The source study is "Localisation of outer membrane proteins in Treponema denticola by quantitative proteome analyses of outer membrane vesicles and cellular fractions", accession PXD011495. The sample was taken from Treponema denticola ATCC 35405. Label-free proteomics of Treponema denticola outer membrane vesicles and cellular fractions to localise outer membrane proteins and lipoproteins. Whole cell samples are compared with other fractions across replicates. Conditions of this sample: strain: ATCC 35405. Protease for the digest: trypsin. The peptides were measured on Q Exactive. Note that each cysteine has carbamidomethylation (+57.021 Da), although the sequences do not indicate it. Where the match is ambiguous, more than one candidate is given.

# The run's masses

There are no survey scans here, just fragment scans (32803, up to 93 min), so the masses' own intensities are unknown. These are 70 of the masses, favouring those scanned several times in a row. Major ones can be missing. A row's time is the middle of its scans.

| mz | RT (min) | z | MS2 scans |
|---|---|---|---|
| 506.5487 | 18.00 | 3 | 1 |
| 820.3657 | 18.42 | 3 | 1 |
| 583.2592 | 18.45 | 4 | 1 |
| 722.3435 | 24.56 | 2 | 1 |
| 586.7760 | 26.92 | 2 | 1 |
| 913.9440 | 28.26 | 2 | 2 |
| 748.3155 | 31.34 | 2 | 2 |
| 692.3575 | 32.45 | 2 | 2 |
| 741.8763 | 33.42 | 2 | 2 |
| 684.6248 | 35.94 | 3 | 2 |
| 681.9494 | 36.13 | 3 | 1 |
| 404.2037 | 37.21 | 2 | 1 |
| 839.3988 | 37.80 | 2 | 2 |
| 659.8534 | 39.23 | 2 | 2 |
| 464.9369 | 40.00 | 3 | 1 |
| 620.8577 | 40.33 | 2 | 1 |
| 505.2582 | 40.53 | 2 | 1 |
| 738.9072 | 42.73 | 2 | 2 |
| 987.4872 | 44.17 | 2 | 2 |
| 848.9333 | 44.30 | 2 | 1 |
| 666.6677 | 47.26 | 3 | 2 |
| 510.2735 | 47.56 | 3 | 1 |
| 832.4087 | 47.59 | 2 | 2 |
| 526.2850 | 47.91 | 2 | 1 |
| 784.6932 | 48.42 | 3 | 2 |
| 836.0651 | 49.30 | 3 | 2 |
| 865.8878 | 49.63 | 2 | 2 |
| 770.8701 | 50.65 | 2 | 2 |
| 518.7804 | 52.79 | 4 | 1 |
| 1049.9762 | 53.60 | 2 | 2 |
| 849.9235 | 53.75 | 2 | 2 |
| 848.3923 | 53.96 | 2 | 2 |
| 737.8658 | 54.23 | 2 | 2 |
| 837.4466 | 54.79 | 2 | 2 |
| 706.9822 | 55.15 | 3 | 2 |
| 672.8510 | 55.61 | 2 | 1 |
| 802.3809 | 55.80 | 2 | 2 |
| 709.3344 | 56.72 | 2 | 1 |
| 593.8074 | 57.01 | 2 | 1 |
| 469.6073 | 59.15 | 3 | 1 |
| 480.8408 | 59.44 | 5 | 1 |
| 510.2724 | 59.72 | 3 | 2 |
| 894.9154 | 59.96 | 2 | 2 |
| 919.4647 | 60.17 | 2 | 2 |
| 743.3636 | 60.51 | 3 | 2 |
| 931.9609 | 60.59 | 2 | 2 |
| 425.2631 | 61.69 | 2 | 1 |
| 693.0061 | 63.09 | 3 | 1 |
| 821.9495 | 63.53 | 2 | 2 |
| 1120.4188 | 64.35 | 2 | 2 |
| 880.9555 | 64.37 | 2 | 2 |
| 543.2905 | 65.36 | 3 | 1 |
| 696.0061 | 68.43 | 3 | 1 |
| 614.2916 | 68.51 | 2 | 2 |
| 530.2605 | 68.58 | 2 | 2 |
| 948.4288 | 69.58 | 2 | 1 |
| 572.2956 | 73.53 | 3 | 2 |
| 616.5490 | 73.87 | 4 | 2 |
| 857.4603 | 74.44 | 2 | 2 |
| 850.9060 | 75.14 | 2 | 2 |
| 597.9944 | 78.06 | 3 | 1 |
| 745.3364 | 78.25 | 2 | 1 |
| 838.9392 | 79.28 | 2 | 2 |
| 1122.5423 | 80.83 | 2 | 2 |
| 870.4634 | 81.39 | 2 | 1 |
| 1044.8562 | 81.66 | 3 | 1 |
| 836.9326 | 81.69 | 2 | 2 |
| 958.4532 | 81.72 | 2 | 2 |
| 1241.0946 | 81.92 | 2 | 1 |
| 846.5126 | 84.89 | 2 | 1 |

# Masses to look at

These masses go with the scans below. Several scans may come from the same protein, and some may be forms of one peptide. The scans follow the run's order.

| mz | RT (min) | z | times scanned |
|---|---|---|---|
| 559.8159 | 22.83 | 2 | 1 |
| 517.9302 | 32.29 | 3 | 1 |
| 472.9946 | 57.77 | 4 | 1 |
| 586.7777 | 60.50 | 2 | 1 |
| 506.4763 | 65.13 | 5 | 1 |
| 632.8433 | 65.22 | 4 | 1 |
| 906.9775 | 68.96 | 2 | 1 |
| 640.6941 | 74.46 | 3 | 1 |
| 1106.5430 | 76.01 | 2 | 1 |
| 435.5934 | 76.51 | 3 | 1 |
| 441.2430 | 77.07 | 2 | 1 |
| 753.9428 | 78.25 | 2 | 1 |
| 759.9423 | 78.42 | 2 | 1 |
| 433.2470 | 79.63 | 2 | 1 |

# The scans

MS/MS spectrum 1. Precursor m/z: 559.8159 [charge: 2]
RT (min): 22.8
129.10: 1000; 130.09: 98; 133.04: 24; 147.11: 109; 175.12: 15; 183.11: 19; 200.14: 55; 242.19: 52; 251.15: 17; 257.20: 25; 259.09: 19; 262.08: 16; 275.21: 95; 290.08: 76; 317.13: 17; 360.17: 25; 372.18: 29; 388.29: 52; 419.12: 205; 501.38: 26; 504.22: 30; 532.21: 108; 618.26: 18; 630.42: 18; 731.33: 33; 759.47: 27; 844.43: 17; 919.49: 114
Annotated peaks: 129.10 is y1-H2O | 130.09 is y1-NH3 | 133.04 is immonium C(cam) | 147.11 is y1 | 183.11 is b2-NH3 | 200.14 is b2 | 257.20 is y2-H2O | 275.21 is y2 | 360.17 is b3 | 372.18 is int EEI | 388.29 is y3 | 419.12 is int CEE | 501.38 is y4 | 532.21 is int CEEI | 618.26 is b5 | 630.42 is y5 | 731.33 is b6 | 759.47 is y6 | 844.43 is b7 | 919.49 is y7
Peptide: AKCEEILKK - very strong, 99%
Protein: Fructose-bisphosphate aldolase class 1 (fda, Q73QV3)

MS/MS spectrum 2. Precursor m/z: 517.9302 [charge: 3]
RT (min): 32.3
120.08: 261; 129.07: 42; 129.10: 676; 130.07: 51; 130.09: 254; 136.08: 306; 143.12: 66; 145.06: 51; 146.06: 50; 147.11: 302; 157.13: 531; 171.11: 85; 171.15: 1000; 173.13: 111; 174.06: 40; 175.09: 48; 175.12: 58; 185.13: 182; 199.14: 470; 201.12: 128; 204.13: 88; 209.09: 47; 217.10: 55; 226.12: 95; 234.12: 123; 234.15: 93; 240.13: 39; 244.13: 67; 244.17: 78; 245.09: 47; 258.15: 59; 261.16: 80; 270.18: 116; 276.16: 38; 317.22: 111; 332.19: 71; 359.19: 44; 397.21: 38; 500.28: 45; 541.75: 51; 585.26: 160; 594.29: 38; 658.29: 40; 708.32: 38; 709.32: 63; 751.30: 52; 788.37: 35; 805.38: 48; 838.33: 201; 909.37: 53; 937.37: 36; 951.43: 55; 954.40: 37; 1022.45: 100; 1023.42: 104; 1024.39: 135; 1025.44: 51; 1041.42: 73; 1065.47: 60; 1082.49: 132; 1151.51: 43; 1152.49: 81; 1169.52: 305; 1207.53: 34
Annotated peaks: 129.10 is y1-H2O | 130.09 is y1-NH3 | 136.08 is immonium Y | 143.12 is int VA-CO | 145.06 is int SG | 147.11 is y1 | 157.13 is int AL-CO | 171.11 is int VA | 171.15 is a2 | 173.13 is int LS-CO | 185.13 is int AL | 199.14 is b2 | 201.12 is int LS | 240.13 is int LSG-H2O | 244.13 is y2-NH3 | 258.15 is int LSG | 261.16 is y2 | 270.18 is b3 | 332.19 is y3 | 541.75 is y10²⁺ | 585.26 is y11²⁺ | 805.38 is y7 | 951.43 is y8-NH3 | 1065.47 is y10-NH3 | 1082.49 is y10 | 1151.51 is y11-H2O | 1152.49 is y11-NH3 | 1169.52 is y11
Peptide: VVALSGGYSRDDANK - very strong, 99%
Protein: Fructose-bisphosphate aldolase class 1 (fda, Q73QV3)

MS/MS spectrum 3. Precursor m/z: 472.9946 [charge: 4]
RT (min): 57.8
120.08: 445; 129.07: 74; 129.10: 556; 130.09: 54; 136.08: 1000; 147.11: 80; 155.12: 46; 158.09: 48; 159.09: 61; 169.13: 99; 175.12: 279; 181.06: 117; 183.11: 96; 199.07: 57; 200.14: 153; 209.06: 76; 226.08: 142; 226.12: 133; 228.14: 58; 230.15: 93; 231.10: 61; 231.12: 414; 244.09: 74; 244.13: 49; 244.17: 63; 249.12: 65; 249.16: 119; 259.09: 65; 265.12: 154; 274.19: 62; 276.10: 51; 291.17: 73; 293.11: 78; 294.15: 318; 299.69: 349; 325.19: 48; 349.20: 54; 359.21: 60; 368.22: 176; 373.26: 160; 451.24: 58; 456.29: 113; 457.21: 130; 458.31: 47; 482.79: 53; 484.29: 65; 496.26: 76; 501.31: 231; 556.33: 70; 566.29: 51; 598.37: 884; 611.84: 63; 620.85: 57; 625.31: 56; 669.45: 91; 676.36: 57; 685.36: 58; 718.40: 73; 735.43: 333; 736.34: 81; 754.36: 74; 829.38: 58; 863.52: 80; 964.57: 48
Annotated peaks: 120.08 is immonium F | 136.08 is immonium Y | 158.09 is y1-NH3 | 175.12 is y1 | 200.14 is int NL-CO | 226.08 is b2-H2O | 226.12 is int PQ | 228.14 is int NL | 230.15 is int TK | 244.09 is b2 | 249.12 is int FT | 265.12 is int YE-CO | 274.19 is y2 | 291.17 is y5-NH3²⁺ | 293.11 is int YE | 299.69 is y5²⁺ | 325.19 is int PQV | 368.22 is y6²⁺ | 373.26 is y3 | 482.79 is y8²⁺ | 484.29 is y4-NH3 | 501.31 is y4 | 556.33 is y9²⁺ | 598.37 is y5 | 611.84 is y10-H2O²⁺ | 620.85 is y10²⁺ | 676.36 is y11-H2O²⁺ | 685.36 is y11²⁺ | 718.40 is y6-NH3 | 735.43 is y6 | 863.52 is y7 | 964.57 is y8
Peptide: ENLYEEFTKHPQVVR - very strong, 99%
Protein: Fructose-bisphosphate aldolase class 1 (fda, Q73QV3)

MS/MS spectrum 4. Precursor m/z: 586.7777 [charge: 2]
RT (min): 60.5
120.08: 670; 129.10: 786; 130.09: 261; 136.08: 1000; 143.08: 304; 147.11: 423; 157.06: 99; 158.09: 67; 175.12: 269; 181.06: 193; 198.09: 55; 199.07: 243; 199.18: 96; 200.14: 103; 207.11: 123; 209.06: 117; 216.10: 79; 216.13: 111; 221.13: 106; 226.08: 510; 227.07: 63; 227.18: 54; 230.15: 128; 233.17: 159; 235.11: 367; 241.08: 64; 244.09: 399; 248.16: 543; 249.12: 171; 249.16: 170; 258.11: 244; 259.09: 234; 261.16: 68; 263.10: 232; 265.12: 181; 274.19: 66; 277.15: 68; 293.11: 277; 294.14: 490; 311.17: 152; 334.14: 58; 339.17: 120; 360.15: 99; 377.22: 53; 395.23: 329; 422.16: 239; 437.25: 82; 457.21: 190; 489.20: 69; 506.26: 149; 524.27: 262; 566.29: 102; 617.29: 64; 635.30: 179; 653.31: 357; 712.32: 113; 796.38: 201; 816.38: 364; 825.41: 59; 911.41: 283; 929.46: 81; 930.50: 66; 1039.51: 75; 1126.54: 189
Relative to scan 3, the neutral mass is about 716.41 Da lighter. The peaks in common include that scan's b2. Shifted by that mass: that scan's y7 to 147.11 (y1 here), y8 to 248.16 (y2 here).
Annotated peaks: 120.08 is immonium F | 129.10 is y1-H2O | 130.09 is y1-NH3 | 136.08 is immonium Y | 147.11 is y1 | 216.10 is a2 | 221.13 is int FT-CO | 226.08 is b2-H2O | 227.07 is b2-NH3 | 230.15 is y2-H2O | 241.08 is int EE-H2O | 244.09 is b2 | 248.16 is y2 | 249.12 is int FT | 249.16 is int LY-CO | 259.09 is int EE | 265.12 is int YE-CO | 277.15 is int LY | 293.11 is int YE | 339.17 is b3-H2O | 377.22 is y3-H2O | 395.23 is y3 | 422.16 is int YEE | 506.26 is y4-H2O | 524.27 is y4 | 635.30 is y5-H2O | 653.31 is y5 | 816.38 is y6 | 929.46 is y7
Peptide: ENLYEEFTK - very strong, 99%
Protein: Fructose-bisphosphate aldolase class 1 (fda, Q73QV3)

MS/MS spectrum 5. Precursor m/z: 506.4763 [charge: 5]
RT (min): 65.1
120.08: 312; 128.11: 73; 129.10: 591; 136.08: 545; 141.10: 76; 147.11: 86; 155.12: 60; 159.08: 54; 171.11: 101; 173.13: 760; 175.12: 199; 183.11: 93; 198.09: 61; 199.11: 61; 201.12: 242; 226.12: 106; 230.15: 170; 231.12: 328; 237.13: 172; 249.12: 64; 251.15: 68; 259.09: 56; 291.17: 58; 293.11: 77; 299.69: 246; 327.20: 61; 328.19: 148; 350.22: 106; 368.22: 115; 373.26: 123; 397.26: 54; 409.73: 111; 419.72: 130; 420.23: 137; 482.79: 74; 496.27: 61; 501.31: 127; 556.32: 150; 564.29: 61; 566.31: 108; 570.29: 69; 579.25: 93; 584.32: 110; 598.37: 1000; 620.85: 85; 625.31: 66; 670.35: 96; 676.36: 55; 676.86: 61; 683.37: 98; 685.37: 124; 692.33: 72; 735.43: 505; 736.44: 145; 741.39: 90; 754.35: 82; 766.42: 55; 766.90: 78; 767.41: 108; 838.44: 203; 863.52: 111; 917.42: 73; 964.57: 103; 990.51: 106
Compared with scan 3, the neutral mass is about 639.40 Da heavier. Recurring here: scan 3's y6, y6²⁺, y7, y8, y8²⁺, y9²⁺, y10²⁺ and y11²⁺.
Annotated peaks: 120.08 is immonium F | 136.08 is immonium Y | 171.11 is int PT-CO | 173.13 is a2 | 175.12 is y1 | 183.11 is b2-H2O | 199.11 is int PT | 201.12 is b2 | 226.12 is int PQ | 230.15 is int TK | 249.12 is int FT | 259.09 is int EE | 291.17 is y5-NH3²⁺ | 293.11 is int YE | 299.69 is y5²⁺ | 327.20 is int PTK | 368.22 is y6²⁺ | 373.26 is y3 | 482.79 is y8²⁺ | 501.31 is y4 | 556.32 is y9²⁺ | 570.29 is int PTKEN | 598.37 is y5 | 620.85 is y10²⁺ | 676.36 is y11-H2O²⁺ | 676.86 is y11-H2O²⁺+i | 683.37 is int PTKENL | 685.37 is y11²⁺ | 735.43 is y6 | 766.90 is y12²⁺ | 863.52 is y7 | 964.57 is y8
Peptide: LSIPTKENLYEEFTKHPQVVR - very strong, 99%
Protein: Fructose-bisphosphate aldolase class 1 (fda, Q73QV3)
Probable co-eluting peptide: VHLSFLSAQSLPASDAHLK, 4+, precursor 506.03. Ions: 147.11 is y1 | 237.13 is b2 | 350.22 is b3 | 397.26 is y3 | 584.32 is b5 | 670.35 is y6 | 741.39 is y7 | 838.44 is y8

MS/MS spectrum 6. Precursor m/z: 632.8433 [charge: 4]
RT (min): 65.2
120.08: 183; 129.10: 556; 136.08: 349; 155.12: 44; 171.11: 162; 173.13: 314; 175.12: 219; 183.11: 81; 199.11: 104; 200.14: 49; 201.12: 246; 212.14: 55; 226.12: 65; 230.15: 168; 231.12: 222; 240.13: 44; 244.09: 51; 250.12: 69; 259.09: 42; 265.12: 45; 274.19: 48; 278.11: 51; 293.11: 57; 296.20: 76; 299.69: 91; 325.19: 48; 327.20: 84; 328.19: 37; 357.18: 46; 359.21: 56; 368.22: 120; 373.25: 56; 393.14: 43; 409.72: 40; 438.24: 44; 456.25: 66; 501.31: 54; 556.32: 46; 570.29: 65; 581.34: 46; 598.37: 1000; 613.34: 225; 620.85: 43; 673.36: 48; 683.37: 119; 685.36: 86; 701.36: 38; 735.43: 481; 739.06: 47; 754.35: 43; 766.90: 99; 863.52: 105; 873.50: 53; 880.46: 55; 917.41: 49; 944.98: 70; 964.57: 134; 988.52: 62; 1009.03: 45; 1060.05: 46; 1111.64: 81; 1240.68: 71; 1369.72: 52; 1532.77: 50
Same neutral mass as scan 5, at another charge and at about the same time. Recurring here: that scan's y6, y6²⁺, y7, y8, y9²⁺, y10²⁺, y11²⁺ and y12²⁺.
Annotated peaks: 120.08 is immonium F | 136.08 is immonium Y | 171.11 is int PT-CO | 173.13 is a2 | 175.12 is y1 | 183.11 is b2-H2O | 199.11 is int PT | 201.12 is b2 | 212.14 is int TK-H2O | 226.12 is int PQ | 230.15 is int TK | 244.09 is int EN | 259.09 is int EE | 265.12 is int YE-CO | 274.19 is y2 | 293.11 is int YE | 296.20 is b3-H2O | 299.69 is y5²⁺ | 325.19 is int PQV | 327.20 is int PTK | 357.18 is int ENL | 368.22 is y6²⁺ | 373.25 is y3 | 456.25 is int PTKE | 501.31 is y4 | 556.32 is y9²⁺ | 570.29 is int PTKEN | 581.34 is y5-NH3 | 598.37 is y5 | 620.85 is y10²⁺ | 683.37 is int PTKENL | 685.36 is y11²⁺ | 735.43 is y6 | 739.06 is y18³⁺ | 766.90 is y12²⁺ | 863.52 is y7 | 880.46 is y14²⁺ | 944.98 is y15²⁺ | 964.57 is y8 | 1009.03 is y16²⁺ | 1111.64 is y9 | 1240.68 is y10 | 1369.72 is y11
Peptide: LSIPTKENLYEEFTKHPQVVR - very strong, 99%
Protein: Fructose-bisphosphate aldolase class 1 (fda, Q73QV3)

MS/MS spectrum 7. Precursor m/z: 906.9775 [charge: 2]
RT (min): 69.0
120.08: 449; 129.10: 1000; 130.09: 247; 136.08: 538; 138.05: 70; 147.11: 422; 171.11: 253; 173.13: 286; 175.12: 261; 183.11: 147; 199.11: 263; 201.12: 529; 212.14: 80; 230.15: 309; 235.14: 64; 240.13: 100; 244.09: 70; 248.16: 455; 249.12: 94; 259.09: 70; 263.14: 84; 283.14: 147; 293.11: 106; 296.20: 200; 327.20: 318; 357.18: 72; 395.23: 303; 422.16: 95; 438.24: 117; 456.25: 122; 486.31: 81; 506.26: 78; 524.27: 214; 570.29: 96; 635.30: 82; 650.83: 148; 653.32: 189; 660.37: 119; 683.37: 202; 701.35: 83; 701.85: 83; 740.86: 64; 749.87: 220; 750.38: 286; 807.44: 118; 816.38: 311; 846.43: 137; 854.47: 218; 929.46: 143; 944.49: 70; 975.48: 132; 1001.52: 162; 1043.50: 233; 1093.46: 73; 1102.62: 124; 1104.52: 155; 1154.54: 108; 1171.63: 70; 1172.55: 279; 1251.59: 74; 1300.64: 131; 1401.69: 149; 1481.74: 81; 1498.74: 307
Annotated peaks: 120.08 is immonium F | 129.10 is y1-H2O | 130.09 is y1-NH3 | 136.08 is immonium Y | 147.11 is y1 | 171.11 is int PT-CO | 173.13 is a2 | 183.11 is b2-H2O | 199.11 is int PT | 201.12 is b2 | 230.15 is y2-H2O | 244.09 is int EN | 248.16 is y2 | 249.12 is int FT | 293.11 is int YE | 296.20 is b3-H2O | 327.20 is int PTK | 357.18 is int ENL | 395.23 is y3 | 422.16 is int YEE | 456.25 is int PTKE | 506.26 is y4-H2O | 524.27 is y4 | 570.29 is int PTKEN | 635.30 is y5-H2O | 650.83 is y10²⁺ | 653.32 is y5 | 683.37 is int PTKENL | 701.35 is y11²⁺ | 701.85 is y11²⁺+i | 740.86 is y12-H2O²⁺ | 749.87 is y12²⁺ | 750.38 is y12²⁺+i | 816.38 is y6 | 929.46 is y7 | 1043.50 is y8 | 1154.54 is y9-H2O | 1172.55 is y9 | 1300.64 is y10 | 1401.69 is y11 | 1498.74 is y12
Peptide: LSIPTKENLYEEFTK as its M+1 isotope - very strong, 99%
Protein: Fructose-bisphosphate aldolase class 1 (fda, Q73QV3)

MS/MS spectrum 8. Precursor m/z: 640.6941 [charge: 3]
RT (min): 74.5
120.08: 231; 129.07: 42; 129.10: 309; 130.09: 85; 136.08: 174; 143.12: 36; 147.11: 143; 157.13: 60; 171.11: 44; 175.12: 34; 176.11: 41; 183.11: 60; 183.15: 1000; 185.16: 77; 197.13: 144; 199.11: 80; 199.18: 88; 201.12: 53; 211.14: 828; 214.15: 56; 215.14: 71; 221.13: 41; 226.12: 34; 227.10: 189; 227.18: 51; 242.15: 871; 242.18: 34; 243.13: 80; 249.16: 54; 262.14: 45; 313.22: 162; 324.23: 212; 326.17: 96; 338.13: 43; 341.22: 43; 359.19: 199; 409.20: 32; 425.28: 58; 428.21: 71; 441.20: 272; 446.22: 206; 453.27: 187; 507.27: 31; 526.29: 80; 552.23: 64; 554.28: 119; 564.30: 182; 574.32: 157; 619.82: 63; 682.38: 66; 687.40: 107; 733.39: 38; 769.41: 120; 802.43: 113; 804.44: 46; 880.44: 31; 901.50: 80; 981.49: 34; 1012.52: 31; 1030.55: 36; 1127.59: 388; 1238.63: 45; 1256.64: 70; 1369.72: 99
Annotated peaks: 129.07 is b2 | 129.10 is y1-H2O | 130.09 is y1-NH3 | 147.11 is y1 | 214.15 is a3 | 242.15 is b3 | 262.14 is y2 | 313.22 is a4 | 324.23 is int PII | 326.17 is int PEV | 341.22 is b4 | 359.19 is y3 | 428.21 is y4-H2O | 441.20 is int PEVD | 446.22 is y4 | 453.27 is int PIIE | 554.28 is int PEVDI | 564.30 is y10²⁺ | 574.32 is y5 | 619.82 is y11-H2O²⁺ | 682.38 is int PEVDIK | 687.40 is y6 | 733.39 is y13-NH3²⁺ | 802.43 is y7 | 901.50 is y8 | 1012.52 is y9-H2O | 1030.55 is y9 | 1127.59 is y10 | 1238.63 is y11-H2O | 1256.64 is y11 | 1369.72 is y12
Peptide: AGLVPIIEPEVDIKSPDK - very strong, 99%
Protein: Fructose-bisphosphate aldolase class 1 (fda, Q73QV3)

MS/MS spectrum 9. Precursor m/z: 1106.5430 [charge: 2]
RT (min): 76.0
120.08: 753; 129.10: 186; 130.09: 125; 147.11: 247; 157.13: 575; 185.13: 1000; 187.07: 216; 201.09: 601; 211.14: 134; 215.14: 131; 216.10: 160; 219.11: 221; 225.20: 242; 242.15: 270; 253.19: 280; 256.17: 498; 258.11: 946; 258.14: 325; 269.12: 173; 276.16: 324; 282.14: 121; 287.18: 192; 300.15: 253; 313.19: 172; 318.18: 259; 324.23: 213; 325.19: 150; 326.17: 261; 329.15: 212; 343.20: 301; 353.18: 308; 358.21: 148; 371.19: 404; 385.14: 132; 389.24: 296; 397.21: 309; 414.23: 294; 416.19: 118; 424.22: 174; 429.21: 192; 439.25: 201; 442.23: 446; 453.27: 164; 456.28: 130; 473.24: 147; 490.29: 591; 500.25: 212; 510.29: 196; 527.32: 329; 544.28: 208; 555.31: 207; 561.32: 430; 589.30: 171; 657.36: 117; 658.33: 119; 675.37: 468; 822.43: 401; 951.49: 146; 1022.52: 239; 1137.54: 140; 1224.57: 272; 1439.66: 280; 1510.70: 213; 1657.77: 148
Annotated peaks: 120.08 is immonium F | 129.10 is y1-H2O | 130.09 is y1-NH3 | 147.11 is y1 | 157.13 is a2 | 185.13 is b2 | 187.07 is int EG | 201.09 is int AE | 215.14 is int TL | 216.10 is int SQ | 219.11 is int FA | 256.17 is b3 | 258.11 is int AEG | 258.14 is y2-H2O | 276.16 is y2 | 282.14 is int EGL-H2O | 300.15 is int EGL | 318.18 is int GLF | 371.19 is int LAEG | 389.24 is y3 | 414.23 is a5 | 424.22 is b5-H2O | 442.23 is b5 | 490.29 is y4 | 527.32 is a6 | 555.31 is b6 | 561.32 is y5 | 657.36 is y6-H2O | 675.37 is y6 | 822.43 is y7 | 951.49 is y8 | 1022.52 is y9 | 1137.54 is y10 | 1224.57 is y11 | 1439.66 is y13 | 1510.70 is y14 | 1657.77 is y15
Peptide: ALAEGLFASQSDAEFNATLEK - very strong, 99%
Protein: Fructose-bisphosphate aldolase class 1 (fda, Q73QV3)

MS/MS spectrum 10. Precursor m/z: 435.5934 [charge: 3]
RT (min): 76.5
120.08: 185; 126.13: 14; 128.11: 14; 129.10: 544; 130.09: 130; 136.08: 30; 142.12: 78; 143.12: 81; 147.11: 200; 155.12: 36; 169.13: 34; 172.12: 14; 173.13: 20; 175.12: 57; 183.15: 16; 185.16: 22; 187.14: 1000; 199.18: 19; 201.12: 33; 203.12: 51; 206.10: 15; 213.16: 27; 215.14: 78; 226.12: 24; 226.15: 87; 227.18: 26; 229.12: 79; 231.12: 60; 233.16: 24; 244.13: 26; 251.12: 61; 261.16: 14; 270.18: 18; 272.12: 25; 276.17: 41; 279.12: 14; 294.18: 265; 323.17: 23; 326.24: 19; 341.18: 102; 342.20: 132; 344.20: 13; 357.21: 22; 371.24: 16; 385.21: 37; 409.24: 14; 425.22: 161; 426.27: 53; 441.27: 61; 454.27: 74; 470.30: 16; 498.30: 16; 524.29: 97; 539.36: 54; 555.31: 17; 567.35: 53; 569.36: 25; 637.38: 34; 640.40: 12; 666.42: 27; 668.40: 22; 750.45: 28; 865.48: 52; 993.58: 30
Annotated peaks: 120.08 is immonium F | 129.10 is y1-H2O | 130.09 is y1-NH3 | 147.11 is y1 | 185.16 is int LV-CO | 187.14 is a2 | 199.18 is int LL-CO | 201.12 is int DL-CO | 203.12 is int VM-CO | 213.16 is int LV | 215.14 is b2 | 226.15 is int PK | 227.18 is int LL | 229.12 is int DL | 231.12 is int VM | 244.13 is int KD | 251.12 is int MF-CO | 276.17 is y2-H2O | 279.12 is int MF | 294.18 is y2 | 326.24 is int LLV | 341.18 is int PKD | 342.20 is int DLL | 344.20 is int LVM | 357.21 is int KDL | 425.22 is y3 | 441.27 is int DLLV | 454.27 is int LPKD | 470.30 is int KDLL | 524.29 is y4 | 555.31 is b5 | 567.35 is int PKDLL | 637.38 is y5 | 666.42 is int PKDLLV | 668.40 is b6 | 750.45 is y6 | 865.48 is y7 | 993.58 is y8
Peptide: TLPKDLLVMFK - very strong, 99%
Protein: Fructose-bisphosphate aldolase class 1 (fda, Q73QV3)

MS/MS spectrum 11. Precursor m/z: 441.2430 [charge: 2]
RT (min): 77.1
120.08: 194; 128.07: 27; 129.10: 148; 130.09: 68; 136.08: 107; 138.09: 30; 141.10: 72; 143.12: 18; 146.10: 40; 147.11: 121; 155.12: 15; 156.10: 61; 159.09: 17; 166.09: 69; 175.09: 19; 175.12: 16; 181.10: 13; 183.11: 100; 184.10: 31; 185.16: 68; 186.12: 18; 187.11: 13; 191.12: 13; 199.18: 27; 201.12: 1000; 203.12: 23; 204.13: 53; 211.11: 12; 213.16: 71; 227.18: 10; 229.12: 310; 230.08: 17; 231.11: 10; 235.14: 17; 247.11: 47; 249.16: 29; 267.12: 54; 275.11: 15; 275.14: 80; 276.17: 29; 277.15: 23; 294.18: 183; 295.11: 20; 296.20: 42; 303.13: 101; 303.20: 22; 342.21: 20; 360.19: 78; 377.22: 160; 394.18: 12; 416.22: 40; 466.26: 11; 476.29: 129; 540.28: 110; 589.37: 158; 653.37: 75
Annotated peaks: 120.08 is immonium F | 129.10 is y1-H2O | 130.09 is y1-NH3 | 147.11 is y1 | 185.16 is int LV-CO | 199.18 is int LL-CO | 201.12 is a2 | 211.11 is b2-H2O | 213.16 is int LV | 227.18 is int LL | 229.12 is b2 | 247.11 is int VM(ox) | 267.12 is int M(ox)F-CO | 276.17 is y2-H2O | 277.15 is y2-NH3 | 294.18 is y2 | 295.11 is int M(ox)F | 342.21 is b3 | 360.19 is int LVM(ox) | 377.22 is y3-CH4SO | 394.18 is int VM(ox)F | 476.29 is y4-CH4SO | 540.28 is y4 | 589.37 is y5-CH4SO | 653.37 is y5
Peptide: DLLVM(ox)FK - strong, 90%
Protein: Fructose-bisphosphate aldolase class 1 (fda, Q73QV3)

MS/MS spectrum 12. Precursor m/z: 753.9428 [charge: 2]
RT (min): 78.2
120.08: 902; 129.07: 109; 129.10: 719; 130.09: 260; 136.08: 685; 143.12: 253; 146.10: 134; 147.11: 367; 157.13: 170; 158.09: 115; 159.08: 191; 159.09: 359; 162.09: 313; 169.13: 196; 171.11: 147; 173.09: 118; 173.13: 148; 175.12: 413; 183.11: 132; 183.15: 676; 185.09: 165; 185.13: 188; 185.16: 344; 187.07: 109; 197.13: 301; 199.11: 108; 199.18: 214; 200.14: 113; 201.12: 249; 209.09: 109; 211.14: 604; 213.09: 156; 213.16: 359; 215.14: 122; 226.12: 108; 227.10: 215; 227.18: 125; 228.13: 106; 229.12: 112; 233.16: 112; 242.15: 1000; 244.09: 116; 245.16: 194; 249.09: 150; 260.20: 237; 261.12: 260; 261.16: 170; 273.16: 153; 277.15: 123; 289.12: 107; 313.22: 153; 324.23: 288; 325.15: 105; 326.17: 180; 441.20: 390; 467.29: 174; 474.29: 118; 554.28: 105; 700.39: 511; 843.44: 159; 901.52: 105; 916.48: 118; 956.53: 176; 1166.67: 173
Relative to scan 8, this peptide measures about 413.19 Da lighter. The peaks in common include scan 8's b2, b3 and y1. Moved by the same mass: scan 8's y11 to 843.44 (y7 here), y12 to 956.53 (y8 here).
Annotated peaks: 129.07 is b2 | 129.10 is y1-H2O | 130.09 is y1-NH3 | 147.11 is y1 | 242.15 is b3 | 260.20 is y2 | 474.29 is y4 | 700.39 is y6 | 843.44 is y7 | 956.53 is y8 | 1166.67 is y10
Peptide: AGLVPIIE(me)PEVDIK - strong, 90%
Protein: Fructose-bisphosphate aldolase class 1 (fda, Q73QV3)

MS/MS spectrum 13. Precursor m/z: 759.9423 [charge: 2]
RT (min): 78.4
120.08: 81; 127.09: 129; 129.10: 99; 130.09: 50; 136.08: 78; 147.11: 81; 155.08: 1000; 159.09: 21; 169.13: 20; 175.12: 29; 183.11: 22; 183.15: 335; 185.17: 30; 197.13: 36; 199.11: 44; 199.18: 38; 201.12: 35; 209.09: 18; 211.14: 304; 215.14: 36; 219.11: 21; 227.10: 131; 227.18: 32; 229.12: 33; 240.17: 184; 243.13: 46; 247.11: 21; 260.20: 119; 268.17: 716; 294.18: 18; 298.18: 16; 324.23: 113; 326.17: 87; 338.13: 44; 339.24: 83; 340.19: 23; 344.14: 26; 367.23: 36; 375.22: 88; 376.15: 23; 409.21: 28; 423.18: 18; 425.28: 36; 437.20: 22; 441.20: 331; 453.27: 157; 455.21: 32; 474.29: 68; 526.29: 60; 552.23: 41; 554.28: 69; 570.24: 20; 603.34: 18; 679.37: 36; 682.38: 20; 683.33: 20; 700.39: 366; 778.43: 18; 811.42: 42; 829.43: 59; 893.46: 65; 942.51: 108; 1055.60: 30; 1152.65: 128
Relative to scan 12, this peptide measures about 12.00 Da heavier. The peaks in common include that scan's y1, y2, y4 and y6.
Annotated peaks: 127.09 is a2 | 129.10 is y1-H2O | 130.09 is y1-NH3 | 147.11 is y1 | 155.08 is b2 | 169.13 is int VP-CO | 183.15 is int PI-CO | 197.13 is int VP | 199.11 is int EP-CO | 199.18 is int II-CO | 201.12 is int EV-CO | 209.09 is int EP-H2O | 211.14 is int PI | 215.14 is int IE-CO | 227.10 is int EP | 227.18 is int II | 229.12 is int EV | 240.17 is a3 | 243.13 is int IE | 260.20 is y2 | 268.17 is b3 | 324.23 is int PII | 326.17 is int PEV | 339.24 is a4 | 340.19 is int IEP | 344.14 is int EVD | 367.23 is b4 | 375.22 is y3 | 441.20 is int PEVD | 453.27 is int PIIE | 455.21 is int EPEV | 474.29 is y4 | 554.28 is int PEVDI | 603.34 is y5 | 679.37 is int PIIEPE | 682.38 is y6-H2O | 700.39 is y6 | 811.42 is y7-H2O | 829.43 is y7 | 942.51 is y8 | 1055.60 is y9 | 1152.65 is y10
Peptide: (+26)-AGLVPIIEPEVDIK - strong, 85%; something else - very weak, 15%
Protein: Fructose-bisphosphate aldolase class 1 (fda, Q73QV3)

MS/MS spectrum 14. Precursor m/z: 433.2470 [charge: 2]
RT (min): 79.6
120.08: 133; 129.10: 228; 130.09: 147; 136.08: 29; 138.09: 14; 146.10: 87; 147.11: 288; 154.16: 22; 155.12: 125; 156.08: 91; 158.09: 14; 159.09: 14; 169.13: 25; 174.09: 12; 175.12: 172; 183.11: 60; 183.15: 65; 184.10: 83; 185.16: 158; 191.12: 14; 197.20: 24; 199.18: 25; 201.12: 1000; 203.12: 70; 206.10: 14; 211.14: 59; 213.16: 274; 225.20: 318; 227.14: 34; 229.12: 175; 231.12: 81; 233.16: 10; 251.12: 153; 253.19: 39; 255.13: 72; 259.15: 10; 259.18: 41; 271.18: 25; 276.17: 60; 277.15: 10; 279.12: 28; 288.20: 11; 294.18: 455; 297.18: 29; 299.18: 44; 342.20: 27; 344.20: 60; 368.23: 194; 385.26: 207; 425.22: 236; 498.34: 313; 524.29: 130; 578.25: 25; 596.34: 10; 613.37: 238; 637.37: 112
Compared with scan 11, this peptide measures about 15.99 Da lighter. The peaks in common include scan 11's b2, b3, y1 and y2. Moved by the same mass: that scan's y4 to 524.29, y5 to 637.37.
Annotated peaks: 120.08 is immonium F | 129.10 is y1-H2O | 130.09 is y1-NH3 | 147.11 is y1 | 185.16 is int LV-CO | 201.12 is a2 | 203.12 is int VM-CO | 213.16 is int LV | 229.12 is b2 | 231.12 is int VM | 251.12 is int MF-CO | 276.17 is y2-H2O | 277.15 is y2-NH3 | 279.12 is int MF | 294.18 is y2 | 342.20 is b3 | 344.20 is int LVM | 425.22 is y3 | 524.29 is y4 | 637.37 is y5
Peptide: DLLVMFK - very strong, 99%
Protein: Fructose-bisphosphate aldolase class 1 (fda, Q73QV3)

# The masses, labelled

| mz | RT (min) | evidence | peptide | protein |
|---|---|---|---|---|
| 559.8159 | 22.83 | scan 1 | AKCEEILKK | fda |
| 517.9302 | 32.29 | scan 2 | VVALSGGYSRDDANK | fda |
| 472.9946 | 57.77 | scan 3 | ENLYEEFTKHPQVVR | fda |
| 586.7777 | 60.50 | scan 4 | ENLYEEFTK | fda |
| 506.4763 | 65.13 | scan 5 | LSIPTKENLYEEFTKHPQVVR | fda |
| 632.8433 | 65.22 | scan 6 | LSIPTKENLYEEFTKHPQVVR | fda |
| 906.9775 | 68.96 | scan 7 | LSIPTKENLYEEFTK as its M+1 isotope | fda |
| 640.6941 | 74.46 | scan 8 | AGLVPIIEPEVDIKSPDK | fda |
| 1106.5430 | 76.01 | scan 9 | ALAEGLFASQSDAEFNATLEK | fda |
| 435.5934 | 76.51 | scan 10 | TLPKDLLVMFK | fda |
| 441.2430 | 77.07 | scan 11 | DLLVM(ox)FK | fda |
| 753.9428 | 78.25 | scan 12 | AGLVPIIE(me)PEVDIK | fda |
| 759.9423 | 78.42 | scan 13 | (+26)-AGLVPIIEPEVDIK | fda |
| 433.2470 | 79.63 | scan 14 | DLLVMFK | fda |

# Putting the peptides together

- Scans 1, 2, 3, 4, 5, 6, 7, 8, 9, 10, 11, 12, 13 and 14: 11 peptides of Fructose-bisphosphate aldolase class 1 (fda, Q73QV3). These scans cover residues 169-195, 203-249 and 264-284 of its 295 residues.